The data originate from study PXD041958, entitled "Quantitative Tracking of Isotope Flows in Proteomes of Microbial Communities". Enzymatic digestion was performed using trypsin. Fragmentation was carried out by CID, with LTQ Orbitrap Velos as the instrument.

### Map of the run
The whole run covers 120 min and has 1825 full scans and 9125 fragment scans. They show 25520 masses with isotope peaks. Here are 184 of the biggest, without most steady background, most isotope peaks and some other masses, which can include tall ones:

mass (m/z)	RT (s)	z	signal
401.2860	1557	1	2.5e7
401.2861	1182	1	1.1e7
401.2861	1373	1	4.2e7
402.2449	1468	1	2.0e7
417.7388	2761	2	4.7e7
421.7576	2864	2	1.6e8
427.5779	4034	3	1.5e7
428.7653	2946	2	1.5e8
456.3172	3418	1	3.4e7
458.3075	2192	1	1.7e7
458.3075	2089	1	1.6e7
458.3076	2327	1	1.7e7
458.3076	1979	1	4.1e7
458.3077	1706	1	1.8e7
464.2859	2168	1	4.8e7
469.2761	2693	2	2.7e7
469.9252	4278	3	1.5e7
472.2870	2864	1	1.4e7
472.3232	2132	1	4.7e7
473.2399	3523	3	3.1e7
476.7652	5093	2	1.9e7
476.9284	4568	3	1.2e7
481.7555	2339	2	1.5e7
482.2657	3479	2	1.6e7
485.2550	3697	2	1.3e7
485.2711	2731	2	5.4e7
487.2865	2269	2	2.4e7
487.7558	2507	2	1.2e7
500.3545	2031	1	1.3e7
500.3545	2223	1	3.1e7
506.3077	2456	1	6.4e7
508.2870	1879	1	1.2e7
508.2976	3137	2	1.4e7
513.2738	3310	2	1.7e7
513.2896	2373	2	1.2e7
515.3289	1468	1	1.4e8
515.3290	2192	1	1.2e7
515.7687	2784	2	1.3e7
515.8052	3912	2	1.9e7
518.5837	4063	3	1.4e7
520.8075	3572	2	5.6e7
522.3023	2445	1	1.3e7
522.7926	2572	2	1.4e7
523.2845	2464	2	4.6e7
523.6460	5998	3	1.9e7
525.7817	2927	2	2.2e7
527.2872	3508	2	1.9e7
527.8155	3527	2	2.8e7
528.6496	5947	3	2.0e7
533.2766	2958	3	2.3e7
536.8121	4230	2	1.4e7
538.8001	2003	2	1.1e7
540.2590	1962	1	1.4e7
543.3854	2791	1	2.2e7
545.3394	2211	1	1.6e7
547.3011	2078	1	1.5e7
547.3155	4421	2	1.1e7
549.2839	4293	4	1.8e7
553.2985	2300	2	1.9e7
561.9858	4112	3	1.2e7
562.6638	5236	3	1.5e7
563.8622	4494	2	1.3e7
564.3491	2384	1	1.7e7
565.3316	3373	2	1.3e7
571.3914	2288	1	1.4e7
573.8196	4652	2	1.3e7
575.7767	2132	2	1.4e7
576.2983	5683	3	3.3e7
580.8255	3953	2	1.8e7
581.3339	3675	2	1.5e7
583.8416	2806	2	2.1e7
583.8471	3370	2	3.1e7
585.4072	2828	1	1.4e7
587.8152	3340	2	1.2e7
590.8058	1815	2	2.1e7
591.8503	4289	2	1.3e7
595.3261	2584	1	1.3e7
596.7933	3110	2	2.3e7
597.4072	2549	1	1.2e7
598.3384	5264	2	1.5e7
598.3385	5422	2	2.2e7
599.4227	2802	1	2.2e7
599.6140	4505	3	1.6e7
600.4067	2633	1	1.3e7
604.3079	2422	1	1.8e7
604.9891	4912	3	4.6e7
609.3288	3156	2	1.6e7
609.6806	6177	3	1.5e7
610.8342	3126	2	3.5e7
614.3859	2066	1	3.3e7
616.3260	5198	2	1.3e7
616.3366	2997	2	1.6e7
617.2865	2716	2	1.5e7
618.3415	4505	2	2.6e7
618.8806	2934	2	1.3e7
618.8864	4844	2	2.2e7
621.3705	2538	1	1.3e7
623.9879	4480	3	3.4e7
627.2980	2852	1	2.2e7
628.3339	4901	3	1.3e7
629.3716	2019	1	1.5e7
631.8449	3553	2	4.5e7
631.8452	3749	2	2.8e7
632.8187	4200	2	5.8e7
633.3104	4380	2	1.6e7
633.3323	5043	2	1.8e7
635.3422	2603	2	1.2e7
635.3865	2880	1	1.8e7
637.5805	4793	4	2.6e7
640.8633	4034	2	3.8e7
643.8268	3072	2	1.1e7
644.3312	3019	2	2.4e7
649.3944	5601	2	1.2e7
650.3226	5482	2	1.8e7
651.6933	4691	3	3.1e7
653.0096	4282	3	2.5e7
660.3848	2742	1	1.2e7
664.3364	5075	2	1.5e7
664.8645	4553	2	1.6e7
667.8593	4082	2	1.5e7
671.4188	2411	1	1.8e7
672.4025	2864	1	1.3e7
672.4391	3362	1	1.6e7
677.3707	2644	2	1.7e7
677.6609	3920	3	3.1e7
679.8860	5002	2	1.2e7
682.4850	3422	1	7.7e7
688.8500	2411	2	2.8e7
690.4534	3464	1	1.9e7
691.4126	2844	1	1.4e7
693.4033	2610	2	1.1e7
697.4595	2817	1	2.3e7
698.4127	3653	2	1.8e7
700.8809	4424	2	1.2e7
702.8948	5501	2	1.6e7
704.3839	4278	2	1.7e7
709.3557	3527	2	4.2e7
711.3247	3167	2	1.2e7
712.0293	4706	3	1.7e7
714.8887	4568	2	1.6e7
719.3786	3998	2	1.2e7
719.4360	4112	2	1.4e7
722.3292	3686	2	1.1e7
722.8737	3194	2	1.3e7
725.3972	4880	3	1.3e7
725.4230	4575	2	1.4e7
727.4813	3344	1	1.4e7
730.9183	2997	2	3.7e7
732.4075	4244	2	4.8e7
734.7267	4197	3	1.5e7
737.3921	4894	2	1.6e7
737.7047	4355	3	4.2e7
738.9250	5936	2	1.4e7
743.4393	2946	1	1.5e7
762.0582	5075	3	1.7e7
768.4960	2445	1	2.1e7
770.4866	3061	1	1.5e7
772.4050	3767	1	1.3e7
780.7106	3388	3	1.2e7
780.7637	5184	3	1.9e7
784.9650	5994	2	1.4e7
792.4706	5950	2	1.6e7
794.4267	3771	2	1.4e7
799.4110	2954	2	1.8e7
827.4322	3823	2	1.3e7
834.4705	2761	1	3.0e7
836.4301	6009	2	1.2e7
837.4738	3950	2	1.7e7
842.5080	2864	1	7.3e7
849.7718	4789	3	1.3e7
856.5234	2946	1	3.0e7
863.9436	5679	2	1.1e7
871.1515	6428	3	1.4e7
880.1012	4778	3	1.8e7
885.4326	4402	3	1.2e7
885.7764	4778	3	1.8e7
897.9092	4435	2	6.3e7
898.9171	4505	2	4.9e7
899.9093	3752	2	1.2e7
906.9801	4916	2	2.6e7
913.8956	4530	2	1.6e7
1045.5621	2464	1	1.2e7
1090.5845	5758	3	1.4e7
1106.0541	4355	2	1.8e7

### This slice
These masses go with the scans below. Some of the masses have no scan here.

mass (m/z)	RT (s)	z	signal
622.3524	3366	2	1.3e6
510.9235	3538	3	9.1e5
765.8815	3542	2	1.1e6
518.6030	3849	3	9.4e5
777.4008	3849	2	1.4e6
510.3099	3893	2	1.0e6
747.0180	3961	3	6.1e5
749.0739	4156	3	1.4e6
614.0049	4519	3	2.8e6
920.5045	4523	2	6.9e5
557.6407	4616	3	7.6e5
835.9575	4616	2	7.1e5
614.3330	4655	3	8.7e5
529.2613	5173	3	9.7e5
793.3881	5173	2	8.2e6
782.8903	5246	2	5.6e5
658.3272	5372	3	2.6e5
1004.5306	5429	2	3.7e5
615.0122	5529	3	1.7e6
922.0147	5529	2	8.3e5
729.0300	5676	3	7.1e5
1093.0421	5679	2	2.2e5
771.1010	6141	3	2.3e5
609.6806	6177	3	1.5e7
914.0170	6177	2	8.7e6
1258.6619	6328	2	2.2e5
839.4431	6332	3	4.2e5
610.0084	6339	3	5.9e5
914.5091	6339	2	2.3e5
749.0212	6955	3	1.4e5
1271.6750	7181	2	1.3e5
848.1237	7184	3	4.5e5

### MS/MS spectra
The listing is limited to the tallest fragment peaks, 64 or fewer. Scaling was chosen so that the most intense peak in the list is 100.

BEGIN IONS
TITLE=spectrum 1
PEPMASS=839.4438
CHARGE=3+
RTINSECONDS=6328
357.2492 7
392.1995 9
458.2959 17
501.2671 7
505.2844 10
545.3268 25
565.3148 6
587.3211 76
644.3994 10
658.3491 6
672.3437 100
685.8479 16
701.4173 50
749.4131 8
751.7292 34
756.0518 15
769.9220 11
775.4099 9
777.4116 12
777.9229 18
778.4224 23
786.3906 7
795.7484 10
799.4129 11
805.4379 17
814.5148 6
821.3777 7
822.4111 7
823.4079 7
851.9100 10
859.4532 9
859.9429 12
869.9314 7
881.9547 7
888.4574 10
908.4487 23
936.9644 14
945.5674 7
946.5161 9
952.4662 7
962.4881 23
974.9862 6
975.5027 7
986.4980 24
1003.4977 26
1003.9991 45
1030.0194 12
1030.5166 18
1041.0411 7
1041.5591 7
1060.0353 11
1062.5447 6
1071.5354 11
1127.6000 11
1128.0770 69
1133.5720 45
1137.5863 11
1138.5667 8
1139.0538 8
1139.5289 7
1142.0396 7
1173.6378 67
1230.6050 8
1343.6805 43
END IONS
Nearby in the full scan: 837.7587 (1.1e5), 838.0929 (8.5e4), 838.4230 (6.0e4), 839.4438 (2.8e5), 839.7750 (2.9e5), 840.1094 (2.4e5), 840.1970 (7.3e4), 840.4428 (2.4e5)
Annotated peaks:
mz,ion
357.25,y3 +LPK
458.30,y4 +T
545.33,y5 +S
644.40,y6 +V
701.42,y7 +G
1173.64,y11
587.32,y11²⁺
749.41,y14²⁺ +PNI
777.92,y15²⁺ +G
859.45,y16²⁺ +Y
799.41,b8
962.49,b9 +Y
1230.61,b12 +GPN
1343.68,b13 +I
778.42,y15²⁺ iso1
Best hit: VGILDSDVYGPNIPMMLGVSTLPK (highly likely, 90%)

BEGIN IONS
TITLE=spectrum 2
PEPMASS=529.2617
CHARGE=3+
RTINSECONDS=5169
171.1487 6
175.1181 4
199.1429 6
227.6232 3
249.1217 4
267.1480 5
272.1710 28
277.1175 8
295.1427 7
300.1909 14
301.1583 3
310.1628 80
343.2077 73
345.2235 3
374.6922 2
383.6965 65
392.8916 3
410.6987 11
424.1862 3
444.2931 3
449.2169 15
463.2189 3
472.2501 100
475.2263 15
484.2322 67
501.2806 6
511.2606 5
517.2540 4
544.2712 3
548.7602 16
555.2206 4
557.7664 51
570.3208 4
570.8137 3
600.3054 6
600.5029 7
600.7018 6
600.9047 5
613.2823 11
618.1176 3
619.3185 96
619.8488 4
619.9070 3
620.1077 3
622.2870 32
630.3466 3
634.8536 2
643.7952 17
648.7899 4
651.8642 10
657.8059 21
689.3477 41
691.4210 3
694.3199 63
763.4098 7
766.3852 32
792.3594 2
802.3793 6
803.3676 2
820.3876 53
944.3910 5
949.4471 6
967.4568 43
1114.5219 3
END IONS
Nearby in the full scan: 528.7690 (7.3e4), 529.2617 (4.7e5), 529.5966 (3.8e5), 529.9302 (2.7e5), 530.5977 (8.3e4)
Annotated peaks:
mz,ion
175.12,y1 +R
272.17,y2 +P
343.21,y3 +A
472.25,y4 +E
619.32,y5 +F
310.16,y5²⁺
766.39,y6 +F
383.70,y6²⁺
449.22,y7²⁺ +M
643.80,y10²⁺ +PEY
694.32,y11²⁺ +T
199.14,b2 +VV
300.19,b3 +T
689.35,b6 +PEY
820.39,b7 +M
967.46,b8 +F
1114.52,b9 +F
227.62,y4-H2O²⁺
301.16,y5-H2O²⁺
374.69,y6-H2O²⁺
802.38,b7-H2O
949.45,b8-H2O
171.15,a2
249.12,internal FE-CO
267.15,internal FF-CO
277.12,internal FE
295.14,internal FF
424.19,internal FFE
Best hit: VVTPEYMFFEAPR (almost certain, 99%)

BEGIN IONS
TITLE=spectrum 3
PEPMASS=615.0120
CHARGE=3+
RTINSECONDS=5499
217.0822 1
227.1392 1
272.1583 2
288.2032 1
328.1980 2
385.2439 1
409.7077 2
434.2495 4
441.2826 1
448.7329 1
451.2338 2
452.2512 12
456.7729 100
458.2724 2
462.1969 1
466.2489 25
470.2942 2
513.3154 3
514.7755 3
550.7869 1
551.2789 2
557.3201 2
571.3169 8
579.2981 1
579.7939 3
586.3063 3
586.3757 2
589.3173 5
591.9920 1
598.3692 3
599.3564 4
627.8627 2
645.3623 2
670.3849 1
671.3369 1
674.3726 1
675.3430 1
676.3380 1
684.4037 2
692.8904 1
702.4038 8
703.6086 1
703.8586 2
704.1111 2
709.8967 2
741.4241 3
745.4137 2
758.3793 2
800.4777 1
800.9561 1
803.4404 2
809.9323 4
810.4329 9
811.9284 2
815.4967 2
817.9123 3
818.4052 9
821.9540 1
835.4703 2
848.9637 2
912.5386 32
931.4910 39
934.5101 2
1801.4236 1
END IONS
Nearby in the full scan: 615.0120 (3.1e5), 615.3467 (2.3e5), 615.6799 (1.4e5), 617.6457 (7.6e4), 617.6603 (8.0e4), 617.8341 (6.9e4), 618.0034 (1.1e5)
Annotated peaks:
mz,ion
589.32,y5
702.40,y6 +L
912.54,y8 +PI
456.77,y8²⁺
513.32,y9²⁺ +L
821.95,y14²⁺
462.20,b4
818.41,b7 +KDL
409.71,b7²⁺
931.49,b8 +L
466.25,b8²⁺
514.78,b9²⁺ +P
571.32,b10²⁺ +I
627.86,b11²⁺ +L
848.96,b15²⁺
470.29,internal KDLL
Best hit: ISNM(+15.99)KDLLPILEQ(+0.98)IAK (highly likely, 85%)

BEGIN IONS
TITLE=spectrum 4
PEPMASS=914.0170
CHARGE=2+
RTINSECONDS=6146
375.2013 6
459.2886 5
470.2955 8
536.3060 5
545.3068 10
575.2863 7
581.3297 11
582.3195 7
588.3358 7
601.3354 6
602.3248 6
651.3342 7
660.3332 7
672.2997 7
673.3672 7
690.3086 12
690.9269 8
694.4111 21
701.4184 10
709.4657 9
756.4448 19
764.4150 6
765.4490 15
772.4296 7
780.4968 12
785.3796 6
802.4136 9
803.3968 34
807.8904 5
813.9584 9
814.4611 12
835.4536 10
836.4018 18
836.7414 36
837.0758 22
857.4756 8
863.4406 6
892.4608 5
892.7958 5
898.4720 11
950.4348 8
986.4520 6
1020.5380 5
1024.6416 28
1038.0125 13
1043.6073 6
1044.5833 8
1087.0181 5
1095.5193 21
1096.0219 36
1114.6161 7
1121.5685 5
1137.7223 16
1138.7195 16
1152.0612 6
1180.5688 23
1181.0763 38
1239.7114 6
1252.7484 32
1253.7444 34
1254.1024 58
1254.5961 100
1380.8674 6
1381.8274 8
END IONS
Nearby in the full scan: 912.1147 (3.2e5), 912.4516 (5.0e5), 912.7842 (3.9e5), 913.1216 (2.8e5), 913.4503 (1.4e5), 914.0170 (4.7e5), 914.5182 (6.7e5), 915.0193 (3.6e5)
Annotated peaks:
mz,ion
459.29,y4
588.34,y5 +E
701.42,y6 +L
1024.64,y9 +LPI
1137.72,y10 +L
1252.75,y11 +D
690.93,y12²⁺ +K
756.44,y13²⁺ +M
813.96,y14²⁺ +N(+0.98)
857.48,y15²⁺ +S
575.29,b5
690.31,b6 +D
803.40,b7 +L
1239.71,b11
672.30,b6-H2O
785.38,b7-H2O
898.47,b8-H2O
470.30,internal KDLL
581.33,internal PILEQ
694.41,internal PILEQI
814.46,y14²⁺ iso1
1138.72,y10 iso1
1253.74,y11 iso1
Best hit: ISN(+0.98)MKDLLPILEQIAK (almost certain, 99%)

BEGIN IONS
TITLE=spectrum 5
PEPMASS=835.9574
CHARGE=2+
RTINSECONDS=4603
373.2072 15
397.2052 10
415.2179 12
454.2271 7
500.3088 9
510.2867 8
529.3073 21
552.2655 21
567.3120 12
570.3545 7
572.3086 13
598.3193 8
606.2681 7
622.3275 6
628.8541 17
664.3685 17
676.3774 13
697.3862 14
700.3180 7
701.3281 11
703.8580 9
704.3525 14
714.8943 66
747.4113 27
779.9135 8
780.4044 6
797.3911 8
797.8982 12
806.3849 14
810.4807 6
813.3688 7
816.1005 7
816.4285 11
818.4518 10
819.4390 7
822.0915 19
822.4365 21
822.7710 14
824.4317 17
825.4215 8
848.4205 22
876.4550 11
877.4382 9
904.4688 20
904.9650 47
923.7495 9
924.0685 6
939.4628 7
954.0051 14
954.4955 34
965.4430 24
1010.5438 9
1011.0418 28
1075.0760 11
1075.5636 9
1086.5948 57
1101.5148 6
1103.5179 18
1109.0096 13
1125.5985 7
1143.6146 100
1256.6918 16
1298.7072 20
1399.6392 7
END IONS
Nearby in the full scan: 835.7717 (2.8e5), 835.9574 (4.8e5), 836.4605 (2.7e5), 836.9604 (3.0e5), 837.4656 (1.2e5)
Annotated peaks:
mz,ion
373.21,y3 +PEK
529.31,y4 +R
676.38,y5 +F
747.41,y6 +A
876.46,y7 +E
1086.59,y9 +PL
1143.61,y10 +G
572.31,y10²⁺
1256.69,y11 +L
628.85,y11²⁺
664.37,y12²⁺ +A
714.89,y13²⁺ +T
415.22,b4
1298.71,b12
1125.60,y10-H2O
397.21,b4-H2O
510.29,b5-H2O
567.31,b6-H2O
Best hit: IETALGPLEAFRPEK (almost certain, 99%)

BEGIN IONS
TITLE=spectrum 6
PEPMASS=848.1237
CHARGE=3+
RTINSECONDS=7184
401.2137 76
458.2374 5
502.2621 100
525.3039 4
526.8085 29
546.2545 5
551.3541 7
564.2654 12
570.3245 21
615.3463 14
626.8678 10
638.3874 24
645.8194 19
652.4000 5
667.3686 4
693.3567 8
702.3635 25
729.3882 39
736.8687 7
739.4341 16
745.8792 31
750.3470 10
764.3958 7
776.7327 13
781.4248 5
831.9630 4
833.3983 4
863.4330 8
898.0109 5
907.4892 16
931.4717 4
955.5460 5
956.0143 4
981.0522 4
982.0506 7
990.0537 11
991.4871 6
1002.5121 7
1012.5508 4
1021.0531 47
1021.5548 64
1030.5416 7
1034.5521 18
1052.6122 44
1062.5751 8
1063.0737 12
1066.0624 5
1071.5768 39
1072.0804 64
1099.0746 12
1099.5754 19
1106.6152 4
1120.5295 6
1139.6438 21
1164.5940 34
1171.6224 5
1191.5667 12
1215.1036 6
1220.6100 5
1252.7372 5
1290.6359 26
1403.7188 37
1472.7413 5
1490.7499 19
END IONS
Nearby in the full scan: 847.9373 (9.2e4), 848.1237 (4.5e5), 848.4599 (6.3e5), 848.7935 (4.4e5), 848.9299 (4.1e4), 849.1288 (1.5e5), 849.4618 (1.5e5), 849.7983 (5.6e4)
Annotated peaks:
mz,ion
401.21,y3 +PER
502.26,y4 +T
615.35,y5 +I
729.39,y6 +N
1052.61,y9 +PLL
526.81,y9²⁺
1139.64,y10 +S
570.32,y10²⁺
626.87,y11²⁺ +L
990.05,y17²⁺
1071.58,y18²⁺ +Y
564.27,b5
750.35,b6 +W
863.43,b7 +L
991.49,b8 +Q
1120.53,b9 +E
1191.57,b10 +A
1290.64,b11 +V
1403.72,b12 +L
1490.75,b13 +S
831.96,y15-NH3²⁺
981.05,y17-H2O²⁺
1062.58,y18-H2O²⁺
1063.07,y18-NH3²⁺
546.25,b5-H2O
1472.74,b13-H2O
551.35,internal PLLNI
652.40,internal PLLNIT
1072.08,y18²⁺ iso1
Best hit: ALDTYWLQEAVLSPLLNITPER (almost certain, 99%)

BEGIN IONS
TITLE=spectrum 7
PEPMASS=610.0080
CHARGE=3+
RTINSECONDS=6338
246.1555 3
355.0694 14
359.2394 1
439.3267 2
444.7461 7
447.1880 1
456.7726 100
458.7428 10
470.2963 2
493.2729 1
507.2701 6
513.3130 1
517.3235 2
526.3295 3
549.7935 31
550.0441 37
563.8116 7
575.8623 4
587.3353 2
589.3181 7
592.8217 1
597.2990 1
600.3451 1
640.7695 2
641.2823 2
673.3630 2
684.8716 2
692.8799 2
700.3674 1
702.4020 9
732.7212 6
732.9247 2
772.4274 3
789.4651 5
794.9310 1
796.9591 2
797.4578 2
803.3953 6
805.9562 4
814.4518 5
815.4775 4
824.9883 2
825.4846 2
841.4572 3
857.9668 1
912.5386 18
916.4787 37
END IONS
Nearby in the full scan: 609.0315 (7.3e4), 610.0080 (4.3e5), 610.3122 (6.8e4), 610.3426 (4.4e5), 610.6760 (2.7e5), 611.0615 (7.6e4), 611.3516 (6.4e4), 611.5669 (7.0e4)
Compared with scan 4, the neutral mass is about 0.98 Da heavier. Recurring here: that scan's b7. Shifted by that mass, divided by the ion's charge: that scan's y5 to 589.32, y6 to 702.40, y14²⁺ to 814.45, y15²⁺ to 857.97.
Annotated peaks:
mz,ion
589.32,y5
702.40,y6 +L
912.54,y8 +PI
456.77,y8²⁺
513.31,y9²⁺ +L
814.45,y14²⁺
857.97,y15²⁺ +S
447.19,b4
803.40,b7 +KDL
916.48,b8 +L
458.74,b8²⁺
507.27,b9²⁺ +P
563.81,b10²⁺ +I
684.87,b12²⁺ +LE
841.46,b15²⁺ +Q(+0.98)IA
470.30,internal KDLL
Best hit: ISN(+0.98)MKDLLPILEQ(+0.98)IAK (highly likely, 95%)

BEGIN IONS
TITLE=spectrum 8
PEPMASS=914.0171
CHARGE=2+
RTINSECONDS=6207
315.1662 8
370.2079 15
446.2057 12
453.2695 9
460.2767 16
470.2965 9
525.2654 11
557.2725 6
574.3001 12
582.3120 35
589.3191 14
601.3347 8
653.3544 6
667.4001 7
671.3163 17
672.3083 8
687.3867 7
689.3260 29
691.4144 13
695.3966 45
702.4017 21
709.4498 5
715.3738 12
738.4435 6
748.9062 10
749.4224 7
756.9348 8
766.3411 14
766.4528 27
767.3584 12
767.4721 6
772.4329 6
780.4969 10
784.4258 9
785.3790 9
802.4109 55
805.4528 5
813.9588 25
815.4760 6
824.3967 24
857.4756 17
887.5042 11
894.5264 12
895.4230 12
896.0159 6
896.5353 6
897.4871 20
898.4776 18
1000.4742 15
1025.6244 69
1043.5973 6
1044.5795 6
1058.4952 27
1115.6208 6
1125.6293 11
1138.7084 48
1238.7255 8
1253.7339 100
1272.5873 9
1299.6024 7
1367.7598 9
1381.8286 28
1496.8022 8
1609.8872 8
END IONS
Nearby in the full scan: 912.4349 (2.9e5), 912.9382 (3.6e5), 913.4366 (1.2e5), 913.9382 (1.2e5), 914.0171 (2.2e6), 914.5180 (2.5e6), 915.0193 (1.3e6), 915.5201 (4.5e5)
Relative to scan 7, this peptide measures about 0.98 Da lighter. Recurring here: that scan's y5 and y6. Moved by the same mass, divided by the ion's charge: scan 7's b4 to 446.21, b7 to 802.41, y14²⁺ to 813.96, y15²⁺ to 857.48.
Annotated peaks:
mz,ion
460.28,y4
589.32,y5 +E
702.40,y6 +L
1025.62,y9 +LPI
1138.71,y10 +L
1253.73,y11 +D
1381.83,y12 +K
691.41,y12²⁺
756.93,y13²⁺ +M
813.96,y14²⁺ +N
857.48,y15²⁺ +S
315.17,b3 +ISN
446.21,b4 +M
574.30,b5 +K
689.33,b6 +D
802.41,b7 +L
1125.63,b10 +LPI
1238.73,b11 +L
1367.76,b12 +E
1496.80,b13 +Q(+0.98)
748.91,b13²⁺
1609.89,b14 +I
805.45,b14²⁺
894.53,y8-H2O
557.27,b5-NH3
671.32,b6-H2O
672.31,b6-NH3
785.38,b7-NH3
897.49,b8-H2O
898.48,b8-NH3
453.27,internal PILE
470.30,internal KDLL
582.31,internal PILEQ(+0.98)
695.40,internal PILEQ(+0.98)I
Best hit: ISNMKDLLPILEQ(+0.98)IAK (almost certain, 99%)

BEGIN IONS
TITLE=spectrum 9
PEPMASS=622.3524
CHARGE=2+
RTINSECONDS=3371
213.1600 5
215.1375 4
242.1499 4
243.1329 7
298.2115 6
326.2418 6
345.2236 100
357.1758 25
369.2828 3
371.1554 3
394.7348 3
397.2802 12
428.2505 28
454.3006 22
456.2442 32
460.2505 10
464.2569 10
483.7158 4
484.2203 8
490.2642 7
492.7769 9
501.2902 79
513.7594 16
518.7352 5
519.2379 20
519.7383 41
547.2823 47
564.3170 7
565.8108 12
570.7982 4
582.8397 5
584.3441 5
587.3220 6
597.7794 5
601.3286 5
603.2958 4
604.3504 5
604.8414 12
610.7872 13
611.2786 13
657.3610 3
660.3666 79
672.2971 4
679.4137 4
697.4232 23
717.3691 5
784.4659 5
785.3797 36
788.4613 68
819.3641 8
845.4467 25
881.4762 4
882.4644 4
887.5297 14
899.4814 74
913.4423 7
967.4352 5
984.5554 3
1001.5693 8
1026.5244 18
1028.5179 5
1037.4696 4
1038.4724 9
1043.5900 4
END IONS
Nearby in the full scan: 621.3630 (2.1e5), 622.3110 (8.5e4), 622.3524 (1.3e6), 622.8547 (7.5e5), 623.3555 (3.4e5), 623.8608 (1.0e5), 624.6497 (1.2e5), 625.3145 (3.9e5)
Annotated peaks:
mz,ion
345.22,y3 +LGR
460.25,y4 +D
547.28,y5 +S
660.37,y6 +L
788.46,y7 +K
394.73,y7²⁺
887.53,y8 +V
1001.57,y9 +N
501.29,y9²⁺
565.81,y10²⁺ +E
243.13,b2 +LE
357.18,b3 +N
456.24,b4 +V
584.34,b5 +K
697.42,b6 +L
899.48,b8 +SD
492.78,y9-NH3²⁺
679.41,b6-H2O
881.48,b8-H2O
215.14,a2
428.25,a4
Best hit: LENVKLSDLGR (almost certain, 99%)

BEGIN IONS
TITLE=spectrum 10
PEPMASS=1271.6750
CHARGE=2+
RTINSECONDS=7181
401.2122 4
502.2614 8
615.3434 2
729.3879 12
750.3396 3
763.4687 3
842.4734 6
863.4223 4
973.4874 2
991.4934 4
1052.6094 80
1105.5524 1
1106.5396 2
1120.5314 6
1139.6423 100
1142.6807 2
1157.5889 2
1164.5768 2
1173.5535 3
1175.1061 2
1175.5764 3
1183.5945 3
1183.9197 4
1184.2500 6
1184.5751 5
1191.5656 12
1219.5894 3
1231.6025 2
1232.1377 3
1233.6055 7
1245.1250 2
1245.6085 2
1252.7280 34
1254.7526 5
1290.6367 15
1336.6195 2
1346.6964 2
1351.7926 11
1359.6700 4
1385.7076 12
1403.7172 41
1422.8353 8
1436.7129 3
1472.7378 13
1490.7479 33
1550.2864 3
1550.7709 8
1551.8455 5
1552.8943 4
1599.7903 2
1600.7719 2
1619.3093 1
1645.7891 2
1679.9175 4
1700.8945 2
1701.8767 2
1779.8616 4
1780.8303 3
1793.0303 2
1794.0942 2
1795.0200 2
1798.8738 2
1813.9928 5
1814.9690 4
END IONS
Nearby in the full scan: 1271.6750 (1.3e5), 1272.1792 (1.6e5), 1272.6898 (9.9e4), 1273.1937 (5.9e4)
Same neutral mass as scan 6, in a different charge state and at about the same time. Recurring here: scan 6's b12, b13, y3, y4, y5, y6, y9 and y10.
Annotated peaks:
mz,ion
401.21,y3 +PER
502.26,y4 +T
615.34,y5 +I
729.39,y6 +N
842.47,y7 +L
1052.61,y9 +PL
1139.64,y10 +S
1252.73,y11 +L
1351.79,y12 +V
1422.84,y13 +A
1551.85,y14 +E
1679.92,y15 +Q
1793.03,y16 +L
750.34,b6
863.42,b7 +L
991.49,b8 +Q
1120.53,b9 +E
1191.57,b10 +A
1290.64,b11 +V
1403.72,b12 +L
1490.75,b13 +S
1700.89,b15 +PL
1813.99,b16 +L
973.49,b8-H2O
1173.55,b10-H2O
1385.71,b12-H2O
1472.74,b13-H2O
Best hit: ALDTYWLQEAVLSPLLNITPER (almost certain, 99%)

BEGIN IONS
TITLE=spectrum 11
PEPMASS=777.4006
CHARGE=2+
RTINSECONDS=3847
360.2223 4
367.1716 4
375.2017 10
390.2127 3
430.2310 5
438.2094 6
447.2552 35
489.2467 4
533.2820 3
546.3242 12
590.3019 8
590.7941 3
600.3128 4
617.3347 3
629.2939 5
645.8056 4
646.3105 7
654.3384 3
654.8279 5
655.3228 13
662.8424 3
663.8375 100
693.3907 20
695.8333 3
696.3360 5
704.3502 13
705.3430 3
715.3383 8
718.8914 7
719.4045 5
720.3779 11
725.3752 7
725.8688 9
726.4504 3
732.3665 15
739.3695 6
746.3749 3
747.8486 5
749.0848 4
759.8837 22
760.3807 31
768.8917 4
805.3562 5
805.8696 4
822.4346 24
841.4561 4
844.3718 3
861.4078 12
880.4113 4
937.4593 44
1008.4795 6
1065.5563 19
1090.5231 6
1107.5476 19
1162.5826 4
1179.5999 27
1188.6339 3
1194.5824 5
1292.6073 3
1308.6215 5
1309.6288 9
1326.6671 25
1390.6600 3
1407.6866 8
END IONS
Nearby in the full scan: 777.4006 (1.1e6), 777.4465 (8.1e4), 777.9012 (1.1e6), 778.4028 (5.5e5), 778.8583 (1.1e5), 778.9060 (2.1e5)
Annotated peaks:
mz,ion
360.22,y3 +NVK
447.26,y4 +S
546.32,y5 +V
693.39,y6 +F
822.43,y7 +E
937.46,y8 +D
1065.56,y9 +K
533.28,y9²⁺
1179.60,y10 +N
590.30,y10²⁺
1326.67,y11 +F
663.84,y11²⁺
720.38,y12²⁺ +I
375.20,b3 +NIF
489.25,b4 +N
617.33,b5 +K
732.37,b6 +D
861.41,b7 +E
1008.48,b8 +F
1107.55,b9 +V
1194.58,b10 +S
1308.62,b11 +N
1407.69,b12 +V
704.35,b12²⁺
430.23,y4-NH3
1162.58,y10-NH3
1309.63,y11-NH3
654.83,y11-H2O²⁺
655.32,y11-NH3²⁺
600.31,b5-NH3
715.34,b6-NH3
1090.52,b9-NH3
645.81,b11-H2O²⁺
1390.66,b12-NH3
695.83,b12-NH3²⁺
768.89,parent-NH3²⁺
390.21,internal FNK
696.34,b12-NH3²⁺ iso1
Best hit: NIFNKDEFVSNVK (almost certain, 99%)

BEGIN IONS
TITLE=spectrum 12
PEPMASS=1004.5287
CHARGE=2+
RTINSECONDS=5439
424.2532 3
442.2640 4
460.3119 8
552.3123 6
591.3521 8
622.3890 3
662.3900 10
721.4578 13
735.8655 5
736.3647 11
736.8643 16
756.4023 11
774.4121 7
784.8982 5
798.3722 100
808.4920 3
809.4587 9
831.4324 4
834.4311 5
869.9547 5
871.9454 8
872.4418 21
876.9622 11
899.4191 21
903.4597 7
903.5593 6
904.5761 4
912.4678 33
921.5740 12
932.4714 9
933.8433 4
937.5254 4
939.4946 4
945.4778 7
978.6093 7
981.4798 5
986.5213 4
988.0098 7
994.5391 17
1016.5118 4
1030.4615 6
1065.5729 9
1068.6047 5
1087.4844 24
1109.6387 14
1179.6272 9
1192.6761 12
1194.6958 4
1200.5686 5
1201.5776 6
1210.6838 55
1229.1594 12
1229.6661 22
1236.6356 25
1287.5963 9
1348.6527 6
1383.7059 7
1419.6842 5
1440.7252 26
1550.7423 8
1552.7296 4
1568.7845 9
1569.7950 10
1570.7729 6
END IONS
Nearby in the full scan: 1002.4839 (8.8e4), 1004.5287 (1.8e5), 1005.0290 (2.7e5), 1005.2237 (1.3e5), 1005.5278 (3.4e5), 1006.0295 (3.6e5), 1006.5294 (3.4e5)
Annotated peaks:
mz,ion
798.37,y8
899.42,y9 +T
1030.46,y10 +M
1087.48,y11 +G
1200.57,y12 +L
1287.60,y13 +S
912.47,y19²⁺
622.39,b7
721.46,b8 +V
808.49,b9 +S
921.57,b10 +L
1109.64,b12 +GM
1210.68,b13 +T
903.46,y19-H2O²⁺
903.56,b10-H2O
1192.68,b13-H2O
1201.58,y12 iso1
Best hit: LAPGGILVSLGMTPPEGN(+0.98)GAR (more likely than not, 80%)

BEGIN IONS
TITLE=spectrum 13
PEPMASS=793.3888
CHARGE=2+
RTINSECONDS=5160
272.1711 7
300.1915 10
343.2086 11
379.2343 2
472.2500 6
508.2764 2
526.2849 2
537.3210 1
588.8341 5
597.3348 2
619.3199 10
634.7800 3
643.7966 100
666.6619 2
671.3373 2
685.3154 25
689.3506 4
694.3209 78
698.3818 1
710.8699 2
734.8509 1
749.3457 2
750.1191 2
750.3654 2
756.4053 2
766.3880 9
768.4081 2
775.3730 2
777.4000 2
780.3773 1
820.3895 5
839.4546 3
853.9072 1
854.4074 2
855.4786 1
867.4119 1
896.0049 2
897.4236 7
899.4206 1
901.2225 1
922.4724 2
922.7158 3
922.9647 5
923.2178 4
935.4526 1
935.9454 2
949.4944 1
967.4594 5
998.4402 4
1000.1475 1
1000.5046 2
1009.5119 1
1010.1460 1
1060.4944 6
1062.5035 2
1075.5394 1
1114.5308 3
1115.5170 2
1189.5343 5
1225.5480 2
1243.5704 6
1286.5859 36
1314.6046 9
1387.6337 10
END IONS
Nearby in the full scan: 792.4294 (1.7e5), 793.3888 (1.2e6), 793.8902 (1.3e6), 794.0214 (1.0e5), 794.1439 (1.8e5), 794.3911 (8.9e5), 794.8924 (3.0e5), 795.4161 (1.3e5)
Same neutral mass as scan 2, at another charge and at about the same time. Shared peaks include scan 2's b9, y2, y3, y4, y5, y6, y10²⁺ and y11²⁺.
Annotated peaks:
mz,ion
272.17,y2 +PR
343.21,y3 +A
472.25,y4 +E
619.32,y5 +F
766.39,y6 +F
897.42,y7 +M
1060.49,y8 +Y
1189.53,y9 +E
1286.59,y10 +P
643.80,y10²⁺
1387.63,y11 +T
694.32,y11²⁺
300.19,b3 +VVT
526.28,b5 +PE
689.35,b6 +Y
820.39,b7 +M
967.46,b8 +F
1114.53,b9 +F
1243.57,b10 +E
1314.60,b11 +A
685.32,y11-H2O²⁺
734.85,y12-H2O²⁺
379.23,b4-H2O
508.28,b5-H2O
671.34,b6-H2O
1225.55,b10-H2O
Best hit: VVTPEYMFFEAPR (almost certain, 99%)

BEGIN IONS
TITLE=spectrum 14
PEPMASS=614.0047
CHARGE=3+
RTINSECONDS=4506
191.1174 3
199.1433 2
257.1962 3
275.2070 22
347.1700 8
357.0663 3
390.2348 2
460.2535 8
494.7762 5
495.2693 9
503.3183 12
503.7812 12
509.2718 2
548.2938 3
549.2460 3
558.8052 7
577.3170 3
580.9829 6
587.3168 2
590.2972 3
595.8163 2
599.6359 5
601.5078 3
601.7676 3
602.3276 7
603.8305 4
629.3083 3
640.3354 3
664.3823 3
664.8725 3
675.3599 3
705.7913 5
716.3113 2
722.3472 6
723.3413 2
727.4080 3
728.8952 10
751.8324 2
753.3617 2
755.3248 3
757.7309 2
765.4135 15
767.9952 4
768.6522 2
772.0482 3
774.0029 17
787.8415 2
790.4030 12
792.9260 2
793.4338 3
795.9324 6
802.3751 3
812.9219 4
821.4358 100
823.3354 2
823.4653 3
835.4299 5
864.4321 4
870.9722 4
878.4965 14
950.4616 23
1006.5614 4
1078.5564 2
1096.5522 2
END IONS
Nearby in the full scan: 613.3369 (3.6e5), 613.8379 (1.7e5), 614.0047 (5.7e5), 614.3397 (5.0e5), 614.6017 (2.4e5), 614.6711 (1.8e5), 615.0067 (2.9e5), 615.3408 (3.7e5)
Annotated peaks:
mz,ion
664.38,y12²⁺
728.90,y13²⁺ +E
792.93,y14²⁺ +Q
821.44,y15²⁺ +G
870.97,y16²⁺ +V
580.98,y16³⁺
199.14,b2 +VV
812.92,y15-NH3²⁺
793.43,y14²⁺ iso1
Best hit: VVGQEEALQAVSNAIRR (highly likely, 90%)

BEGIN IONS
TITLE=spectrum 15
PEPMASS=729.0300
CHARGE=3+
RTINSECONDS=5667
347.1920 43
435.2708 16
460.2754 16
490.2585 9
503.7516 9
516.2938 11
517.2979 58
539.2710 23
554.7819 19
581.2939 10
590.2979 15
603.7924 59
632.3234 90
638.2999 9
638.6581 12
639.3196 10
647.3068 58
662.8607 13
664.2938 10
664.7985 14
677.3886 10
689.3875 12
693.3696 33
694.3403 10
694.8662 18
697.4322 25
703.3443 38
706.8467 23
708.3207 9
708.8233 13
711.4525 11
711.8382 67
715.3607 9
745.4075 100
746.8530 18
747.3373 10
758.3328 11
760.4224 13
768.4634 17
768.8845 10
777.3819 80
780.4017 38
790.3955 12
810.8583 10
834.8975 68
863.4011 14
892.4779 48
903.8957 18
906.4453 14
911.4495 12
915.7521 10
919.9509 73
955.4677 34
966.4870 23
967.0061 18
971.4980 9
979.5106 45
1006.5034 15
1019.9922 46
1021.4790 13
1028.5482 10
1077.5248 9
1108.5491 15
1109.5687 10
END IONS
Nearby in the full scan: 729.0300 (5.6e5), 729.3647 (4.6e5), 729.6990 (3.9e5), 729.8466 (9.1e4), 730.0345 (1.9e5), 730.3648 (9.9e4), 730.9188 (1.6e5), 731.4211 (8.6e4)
Annotated peaks:
mz,ion
347.19,y3 +AEK
460.28,y4 +L
517.30,y5 +G
632.32,y6 +D
745.41,y7 +L
892.48,y8 +F
979.51,y9 +S
490.26,y9²⁺
1108.55,y10 +Q(+0.98)
554.78,y10²⁺
590.30,y11²⁺ +A
703.34,y13²⁺ +PE
746.85,y14²⁺ +S
693.37,b5
780.40,b6 +S
1006.50,b8 +PE
503.75,b8²⁺
1077.52,b9 +A
539.27,b9²⁺
603.79,b10²⁺ +Q(+0.98)
647.31,b11²⁺ +S
777.38,b13²⁺ +FL
834.90,b14²⁺ +D
863.40,b15²⁺ +G
919.95,b16²⁺ +L
955.47,b17²⁺ +A
1019.99,b18²⁺ +E
581.29,y11-H2O²⁺
694.34,y13-H2O²⁺
638.30,b11-H2O²⁺
711.84,b12-H2O²⁺
Best hit: FREFISPEAQ(+0.98)SFLDGLAEK (almost certain, 99%)

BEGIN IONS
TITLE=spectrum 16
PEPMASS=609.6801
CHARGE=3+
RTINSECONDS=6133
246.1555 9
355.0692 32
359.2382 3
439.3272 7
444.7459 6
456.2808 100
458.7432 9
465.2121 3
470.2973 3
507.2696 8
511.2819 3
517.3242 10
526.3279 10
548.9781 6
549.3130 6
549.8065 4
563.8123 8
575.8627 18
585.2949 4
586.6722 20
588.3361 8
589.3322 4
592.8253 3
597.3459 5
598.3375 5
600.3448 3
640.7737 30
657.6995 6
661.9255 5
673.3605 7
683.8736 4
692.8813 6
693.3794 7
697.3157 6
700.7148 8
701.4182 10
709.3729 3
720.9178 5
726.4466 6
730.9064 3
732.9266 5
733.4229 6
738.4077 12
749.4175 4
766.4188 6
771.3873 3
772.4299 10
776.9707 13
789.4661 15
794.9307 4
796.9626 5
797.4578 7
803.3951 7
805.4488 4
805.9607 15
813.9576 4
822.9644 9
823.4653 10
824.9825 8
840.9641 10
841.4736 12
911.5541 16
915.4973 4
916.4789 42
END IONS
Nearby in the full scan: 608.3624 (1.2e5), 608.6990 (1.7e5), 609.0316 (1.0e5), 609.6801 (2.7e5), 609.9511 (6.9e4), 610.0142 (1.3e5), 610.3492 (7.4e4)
The same neutral mass as scan 4, at another charge and at about the same time. The peaks in common include scan 4's b7, y5, y6 and y14²⁺.
Annotated peaks:
mz,ion
588.34,y5
701.42,y6 +L
911.55,y8 +PI
456.28,y8²⁺
813.96,y14²⁺
803.40,b7
916.48,b8 +L
458.74,b8²⁺
507.27,b9²⁺ +P
563.81,b10²⁺ +I
805.45,b14²⁺
840.96,b15²⁺ +A
470.30,internal KDLL
Best hit: ISN(+0.98)MKDLLPILEQIAK (highly likely, 90%)

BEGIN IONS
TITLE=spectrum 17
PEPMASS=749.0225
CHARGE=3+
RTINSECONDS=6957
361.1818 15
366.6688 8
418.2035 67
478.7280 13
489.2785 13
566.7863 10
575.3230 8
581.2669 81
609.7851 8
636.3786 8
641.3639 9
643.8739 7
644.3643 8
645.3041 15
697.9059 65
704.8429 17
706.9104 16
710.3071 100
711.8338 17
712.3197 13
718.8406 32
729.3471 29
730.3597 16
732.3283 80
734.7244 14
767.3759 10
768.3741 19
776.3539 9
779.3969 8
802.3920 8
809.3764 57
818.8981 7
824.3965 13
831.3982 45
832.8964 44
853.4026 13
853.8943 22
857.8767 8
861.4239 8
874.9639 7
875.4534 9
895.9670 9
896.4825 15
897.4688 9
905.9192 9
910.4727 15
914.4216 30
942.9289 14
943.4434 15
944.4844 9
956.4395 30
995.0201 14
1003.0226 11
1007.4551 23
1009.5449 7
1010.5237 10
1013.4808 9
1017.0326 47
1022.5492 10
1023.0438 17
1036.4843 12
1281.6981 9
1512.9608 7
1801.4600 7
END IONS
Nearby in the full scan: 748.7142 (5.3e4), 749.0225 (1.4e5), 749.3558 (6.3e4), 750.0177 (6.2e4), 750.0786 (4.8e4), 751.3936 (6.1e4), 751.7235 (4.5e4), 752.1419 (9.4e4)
Annotated peaks:
mz,ion
361.18,y3 +EGR
418.20,y4 +G
581.27,y5 +Y
710.31,y6 +E
809.38,y7 +V
956.44,y8 +F
478.73,y8²⁺
861.42,b7
609.79,b10²⁺ +LED
645.30,b11²⁺ +A
718.84,b12²⁺ +F
768.37,b13²⁺ +V
832.90,b14²⁺ +E
914.42,b15²⁺ +Y
942.93,b16²⁺ +G
1007.46,b17²⁺ +E
824.40,b14-NH3²⁺
905.92,b15-NH3²⁺
Best hit: MKELMDILEDAFVEYGEGR (almost certain, 99%)

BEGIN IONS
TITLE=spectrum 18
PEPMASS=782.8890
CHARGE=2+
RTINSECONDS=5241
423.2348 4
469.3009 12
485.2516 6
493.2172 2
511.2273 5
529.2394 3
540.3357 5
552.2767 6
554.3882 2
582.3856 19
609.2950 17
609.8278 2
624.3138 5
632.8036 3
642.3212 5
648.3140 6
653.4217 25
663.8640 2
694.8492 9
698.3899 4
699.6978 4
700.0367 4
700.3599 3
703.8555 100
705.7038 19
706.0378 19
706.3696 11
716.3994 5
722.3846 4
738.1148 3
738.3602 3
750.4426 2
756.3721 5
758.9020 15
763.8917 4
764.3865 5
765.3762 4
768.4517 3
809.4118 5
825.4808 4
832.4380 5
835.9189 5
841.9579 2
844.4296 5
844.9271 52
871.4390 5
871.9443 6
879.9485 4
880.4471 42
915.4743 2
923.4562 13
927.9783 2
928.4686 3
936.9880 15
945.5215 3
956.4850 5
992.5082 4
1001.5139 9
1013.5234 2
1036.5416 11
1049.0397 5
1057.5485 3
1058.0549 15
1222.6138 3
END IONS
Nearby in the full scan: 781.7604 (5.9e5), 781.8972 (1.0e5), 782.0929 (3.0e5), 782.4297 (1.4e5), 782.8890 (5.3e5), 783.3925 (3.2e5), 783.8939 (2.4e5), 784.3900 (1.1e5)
Annotated peaks:
mz,ion
423.23,y3 +FTR
552.28,y4 +E
609.30,y5 +G
722.38,y6 +I
809.41,y7 +S
923.46,y8 +N
1036.54,y9 +I
1222.61,y10 +W
703.86,y12²⁺ +PS
529.24,b5
642.32,b6 +I
756.37,b7 +N
956.49,b9 +SI
694.85,y12-H2O²⁺
511.23,b5-H2O
624.31,b6-H2O
738.36,b7-H2O
Best hit: SAPSWINSIGEFTR (almost certain, 99%)

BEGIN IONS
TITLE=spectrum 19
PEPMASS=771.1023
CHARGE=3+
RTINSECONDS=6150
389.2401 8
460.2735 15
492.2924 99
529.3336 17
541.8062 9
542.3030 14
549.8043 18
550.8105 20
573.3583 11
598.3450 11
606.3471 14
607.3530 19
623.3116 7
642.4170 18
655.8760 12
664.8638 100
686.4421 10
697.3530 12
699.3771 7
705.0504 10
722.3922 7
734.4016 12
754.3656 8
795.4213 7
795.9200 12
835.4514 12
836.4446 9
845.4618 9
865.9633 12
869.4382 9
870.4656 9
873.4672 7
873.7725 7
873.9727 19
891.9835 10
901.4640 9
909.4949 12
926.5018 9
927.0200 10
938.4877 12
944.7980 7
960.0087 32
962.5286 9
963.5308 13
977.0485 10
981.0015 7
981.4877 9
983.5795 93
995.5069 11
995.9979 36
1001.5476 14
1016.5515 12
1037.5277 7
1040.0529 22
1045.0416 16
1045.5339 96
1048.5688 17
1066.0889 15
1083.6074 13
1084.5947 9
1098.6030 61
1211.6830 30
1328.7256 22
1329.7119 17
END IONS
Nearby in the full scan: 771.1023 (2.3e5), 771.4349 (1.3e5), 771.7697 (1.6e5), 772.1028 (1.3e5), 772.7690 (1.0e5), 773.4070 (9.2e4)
Annotated peaks:
mz,ion
389.24,y3 +EIK
460.27,y4 +A
573.36,y5 +I
686.44,y6 +L
983.58,y9 +PEA
492.29,y9²⁺
1098.60,y10 +D
549.80,y10²⁺
1211.68,y11 +I
606.35,y11²⁺
655.88,y12²⁺ +V
835.45,y16²⁺
891.98,y17²⁺ +L
1048.57,y20²⁺ +TIV
529.33,b5
642.42,b6 +L
1001.55,b10
550.81,b11²⁺ +V
607.35,b12²⁺ +I
1328.73,b13 +D
664.86,b13²⁺
926.50,b18²⁺
541.81,b11-H2O²⁺
542.30,b11-NH3²⁺
598.35,b12-H2O²⁺
Best hit: SKTIVLGNGMVIDPEALIAEIK (almost certain, 99%)

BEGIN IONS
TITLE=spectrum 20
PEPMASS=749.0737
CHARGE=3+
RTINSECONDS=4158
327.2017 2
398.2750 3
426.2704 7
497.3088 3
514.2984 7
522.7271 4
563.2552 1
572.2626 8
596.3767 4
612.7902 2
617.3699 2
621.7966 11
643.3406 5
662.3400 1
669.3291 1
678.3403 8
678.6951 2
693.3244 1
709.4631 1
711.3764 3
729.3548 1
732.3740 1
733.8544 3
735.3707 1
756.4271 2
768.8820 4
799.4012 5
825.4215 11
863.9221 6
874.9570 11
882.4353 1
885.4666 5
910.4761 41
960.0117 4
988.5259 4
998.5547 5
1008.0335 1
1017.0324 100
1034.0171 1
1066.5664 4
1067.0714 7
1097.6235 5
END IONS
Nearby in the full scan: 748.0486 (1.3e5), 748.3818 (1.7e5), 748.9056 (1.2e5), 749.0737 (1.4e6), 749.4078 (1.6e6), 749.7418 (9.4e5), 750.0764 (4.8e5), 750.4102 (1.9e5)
Annotated peaks:
mz,ion
768.88,y14²⁺
825.42,y15²⁺ +I
874.96,y16²⁺ +V
910.48,y17²⁺ +A
960.01,y18²⁺ +V
988.53,y19²⁺ +G
1017.03,y20²⁺ +G
1066.57,y21²⁺ +V
711.38,y21³⁺
327.20,b4
426.27,b5 +V
497.31,b6 +A
596.38,b7 +V
709.46,b8 +I
1008.03,y20-H2O²⁺
398.28,a5
1067.07,y21²⁺ iso1
Best hit: IVGGVAVIN(+0.98)VGAATETEMKEKK (more likely than not, 80%)

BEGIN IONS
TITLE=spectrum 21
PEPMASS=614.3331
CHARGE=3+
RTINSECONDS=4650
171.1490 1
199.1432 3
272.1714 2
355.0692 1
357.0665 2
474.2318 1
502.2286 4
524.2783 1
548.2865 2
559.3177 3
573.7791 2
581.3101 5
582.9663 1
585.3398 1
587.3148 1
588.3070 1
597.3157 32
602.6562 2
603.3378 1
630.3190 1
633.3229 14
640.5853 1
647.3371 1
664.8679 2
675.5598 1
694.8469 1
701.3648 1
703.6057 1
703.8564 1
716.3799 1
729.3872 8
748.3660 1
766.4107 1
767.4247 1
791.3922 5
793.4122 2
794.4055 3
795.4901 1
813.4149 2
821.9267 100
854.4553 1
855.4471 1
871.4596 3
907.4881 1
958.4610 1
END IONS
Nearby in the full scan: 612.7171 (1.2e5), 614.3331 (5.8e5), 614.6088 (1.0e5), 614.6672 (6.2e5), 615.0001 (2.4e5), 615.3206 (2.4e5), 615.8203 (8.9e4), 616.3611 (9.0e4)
Against scan 14, the neutral mass is about 0.99 Da heavier. Recurring here: scan 14's b2. Moved by the same mass, divided by the ion's charge: scan 14's y12²⁺ to 664.87, y13²⁺ to 729.39, y14²⁺ to 793.41, y15²⁺ to 821.93, y16²⁺ to 871.46.
Annotated peaks:
mz,ion
664.87,y12²⁺
729.39,y13²⁺ +E
793.41,y14²⁺ +Q
821.93,y15²⁺ +G
548.29,y15³⁺
871.46,y16²⁺ +V
581.31,y16³⁺
199.14,b2 +VV
813.41,y15-NH3²⁺
171.15,a2
Best hit: VVGQEEALQ(+0.98)AVSNAIRR (about even, 55%); else VVGQEEALQAVSN(+0.98)AIRR (less likely, 30%)

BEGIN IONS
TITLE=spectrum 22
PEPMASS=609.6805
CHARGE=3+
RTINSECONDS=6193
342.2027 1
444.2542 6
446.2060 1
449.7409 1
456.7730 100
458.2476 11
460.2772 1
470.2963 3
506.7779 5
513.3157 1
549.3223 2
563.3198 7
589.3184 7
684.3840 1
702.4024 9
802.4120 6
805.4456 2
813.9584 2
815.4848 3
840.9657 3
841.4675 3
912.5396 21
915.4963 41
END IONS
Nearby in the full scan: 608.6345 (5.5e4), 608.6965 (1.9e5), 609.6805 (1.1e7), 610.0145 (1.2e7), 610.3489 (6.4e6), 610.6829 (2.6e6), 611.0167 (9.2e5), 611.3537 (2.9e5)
Same neutral mass as scan 8, at another charge and at about the same time. Recurring here: scan 8's b4, b7, b14²⁺, y4, y5, y6 and y14²⁺.
Annotated peaks:
mz,ion
460.28,y4
589.32,y5 +E
702.40,y6 +L
815.48,y7 +I
912.54,y8 +P
456.77,y8²⁺
513.32,y9²⁺ +L
813.96,y14²⁺
446.21,b4
802.41,b7 +KDL
915.50,b8 +L
458.25,b8²⁺
506.78,b9²⁺ +P
563.32,b10²⁺ +I
684.38,b12²⁺ +LE
805.45,b14²⁺ +Q(+0.98)I
840.97,b15²⁺ +A
449.74,b8-NH3²⁺
342.20,internal DLL
470.30,internal KDLL
841.47,b15²⁺ iso1
Best hit: ISNMKDLLPILEQ(+0.98)IAK (highly likely, 95%)

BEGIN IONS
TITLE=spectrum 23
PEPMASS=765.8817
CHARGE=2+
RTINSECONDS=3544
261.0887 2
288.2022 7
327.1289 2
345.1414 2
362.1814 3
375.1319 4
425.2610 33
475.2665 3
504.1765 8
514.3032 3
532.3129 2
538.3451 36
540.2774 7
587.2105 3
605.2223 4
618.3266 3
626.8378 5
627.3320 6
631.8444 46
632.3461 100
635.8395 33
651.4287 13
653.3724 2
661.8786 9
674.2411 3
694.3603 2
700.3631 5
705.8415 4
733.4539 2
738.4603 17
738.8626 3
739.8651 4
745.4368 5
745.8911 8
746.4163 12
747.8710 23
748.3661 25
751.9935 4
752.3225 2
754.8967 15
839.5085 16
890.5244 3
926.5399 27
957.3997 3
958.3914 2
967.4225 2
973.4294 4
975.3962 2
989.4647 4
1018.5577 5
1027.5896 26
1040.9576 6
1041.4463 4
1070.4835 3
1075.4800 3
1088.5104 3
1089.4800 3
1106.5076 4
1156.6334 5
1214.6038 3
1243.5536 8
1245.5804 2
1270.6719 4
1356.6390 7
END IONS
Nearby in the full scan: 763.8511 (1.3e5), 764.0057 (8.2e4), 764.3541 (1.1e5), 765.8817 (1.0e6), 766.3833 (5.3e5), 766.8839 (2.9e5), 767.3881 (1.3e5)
Annotated peaks:
mz,ion
288.20,y2 +IR
425.26,y3 +H
538.35,y4 +L
651.43,y5 +L
738.46,y6 +S
839.51,y7 +T
926.54,y8 +S
1027.59,y9 +T
1156.63,y10 +Q(+0.98)
1270.67,y11 +N
635.84,y11²⁺
700.36,y12²⁺ +E
261.09,b2 +ME
375.13,b3 +N
504.18,b4 +Q(+0.98)
605.22,b5 +T
1106.51,b10
1243.55,b11 +H
1356.64,b12 +I
626.84,y11-H2O²⁺
627.33,y11-NH3²⁺
587.21,b5-H2O
674.24,b6-H2O
1089.48,b10-NH3
327.13,internal NQ(+0.98)T-H2O
345.14,internal NQ(+0.98)T
Best hit: MENQ(+0.98)TSTSLLHIR (almost certain, 99%)

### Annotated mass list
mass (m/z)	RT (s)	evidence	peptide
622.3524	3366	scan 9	LENVKLSDLGR
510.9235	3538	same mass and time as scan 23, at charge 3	MENQ(+0.98)TSTSLLHIR
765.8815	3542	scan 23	MENQ(+0.98)TSTSLLHIR
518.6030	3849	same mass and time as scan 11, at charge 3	NIFNKDEFVSNVK
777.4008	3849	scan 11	NIFNKDEFVSNVK
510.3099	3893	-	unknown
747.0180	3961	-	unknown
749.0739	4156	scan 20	IVGGVAVIN(+0.98)VGAATETEMKEKK (uncertain)
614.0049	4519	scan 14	VVGQEEALQAVSNAIRR
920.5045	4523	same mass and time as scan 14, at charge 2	VVGQEEALQAVSNAIRR
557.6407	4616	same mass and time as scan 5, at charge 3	IETALGPLEAFRPEK
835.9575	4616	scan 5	IETALGPLEAFRPEK
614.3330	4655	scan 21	VVGQEEALQ(+0.98)AVSNAIRR (site uncertain)
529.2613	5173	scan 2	VVTPEYMFFEAPR
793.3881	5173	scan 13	VVTPEYMFFEAPR
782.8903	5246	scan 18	SAPSWINSIGEFTR
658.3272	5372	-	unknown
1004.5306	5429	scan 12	LAPGGILVSLGMTPPEGN(+0.98)GAR (uncertain)
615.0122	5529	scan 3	ISNM(+15.99)KDLLPILEQ(+0.98)IAK
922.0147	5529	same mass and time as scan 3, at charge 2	ISNM(+15.99)KDLLPILEQ(+0.98)IAK
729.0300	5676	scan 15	FREFISPEAQ(+0.98)SFLDGLAEK
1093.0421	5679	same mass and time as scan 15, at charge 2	FREFISPEAQ(+0.98)SFLDGLAEK
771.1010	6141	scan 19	SKTIVLGNGMVIDPEALIAEIK
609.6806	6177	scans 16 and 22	ISNMKDLLPILEQ(+0.98)IAK
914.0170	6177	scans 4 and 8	ISNMKDLLPILEQ(+0.98)IAK
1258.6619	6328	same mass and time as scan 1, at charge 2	VGILDSDVYGPNIPMMLGVSTLPK
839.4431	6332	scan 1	VGILDSDVYGPNIPMMLGVSTLPK
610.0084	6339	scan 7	ISN(+0.98)MKDLLPILEQ(+0.98)IAK
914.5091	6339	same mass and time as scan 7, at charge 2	ISN(+0.98)MKDLLPILEQ(+0.98)IAK
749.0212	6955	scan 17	MKELMDILEDAFVEYGEGR
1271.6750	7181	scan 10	ALDTYWLQEAVLSPLLNITPER
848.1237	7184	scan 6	ALDTYWLQEAVLSPLLNITPER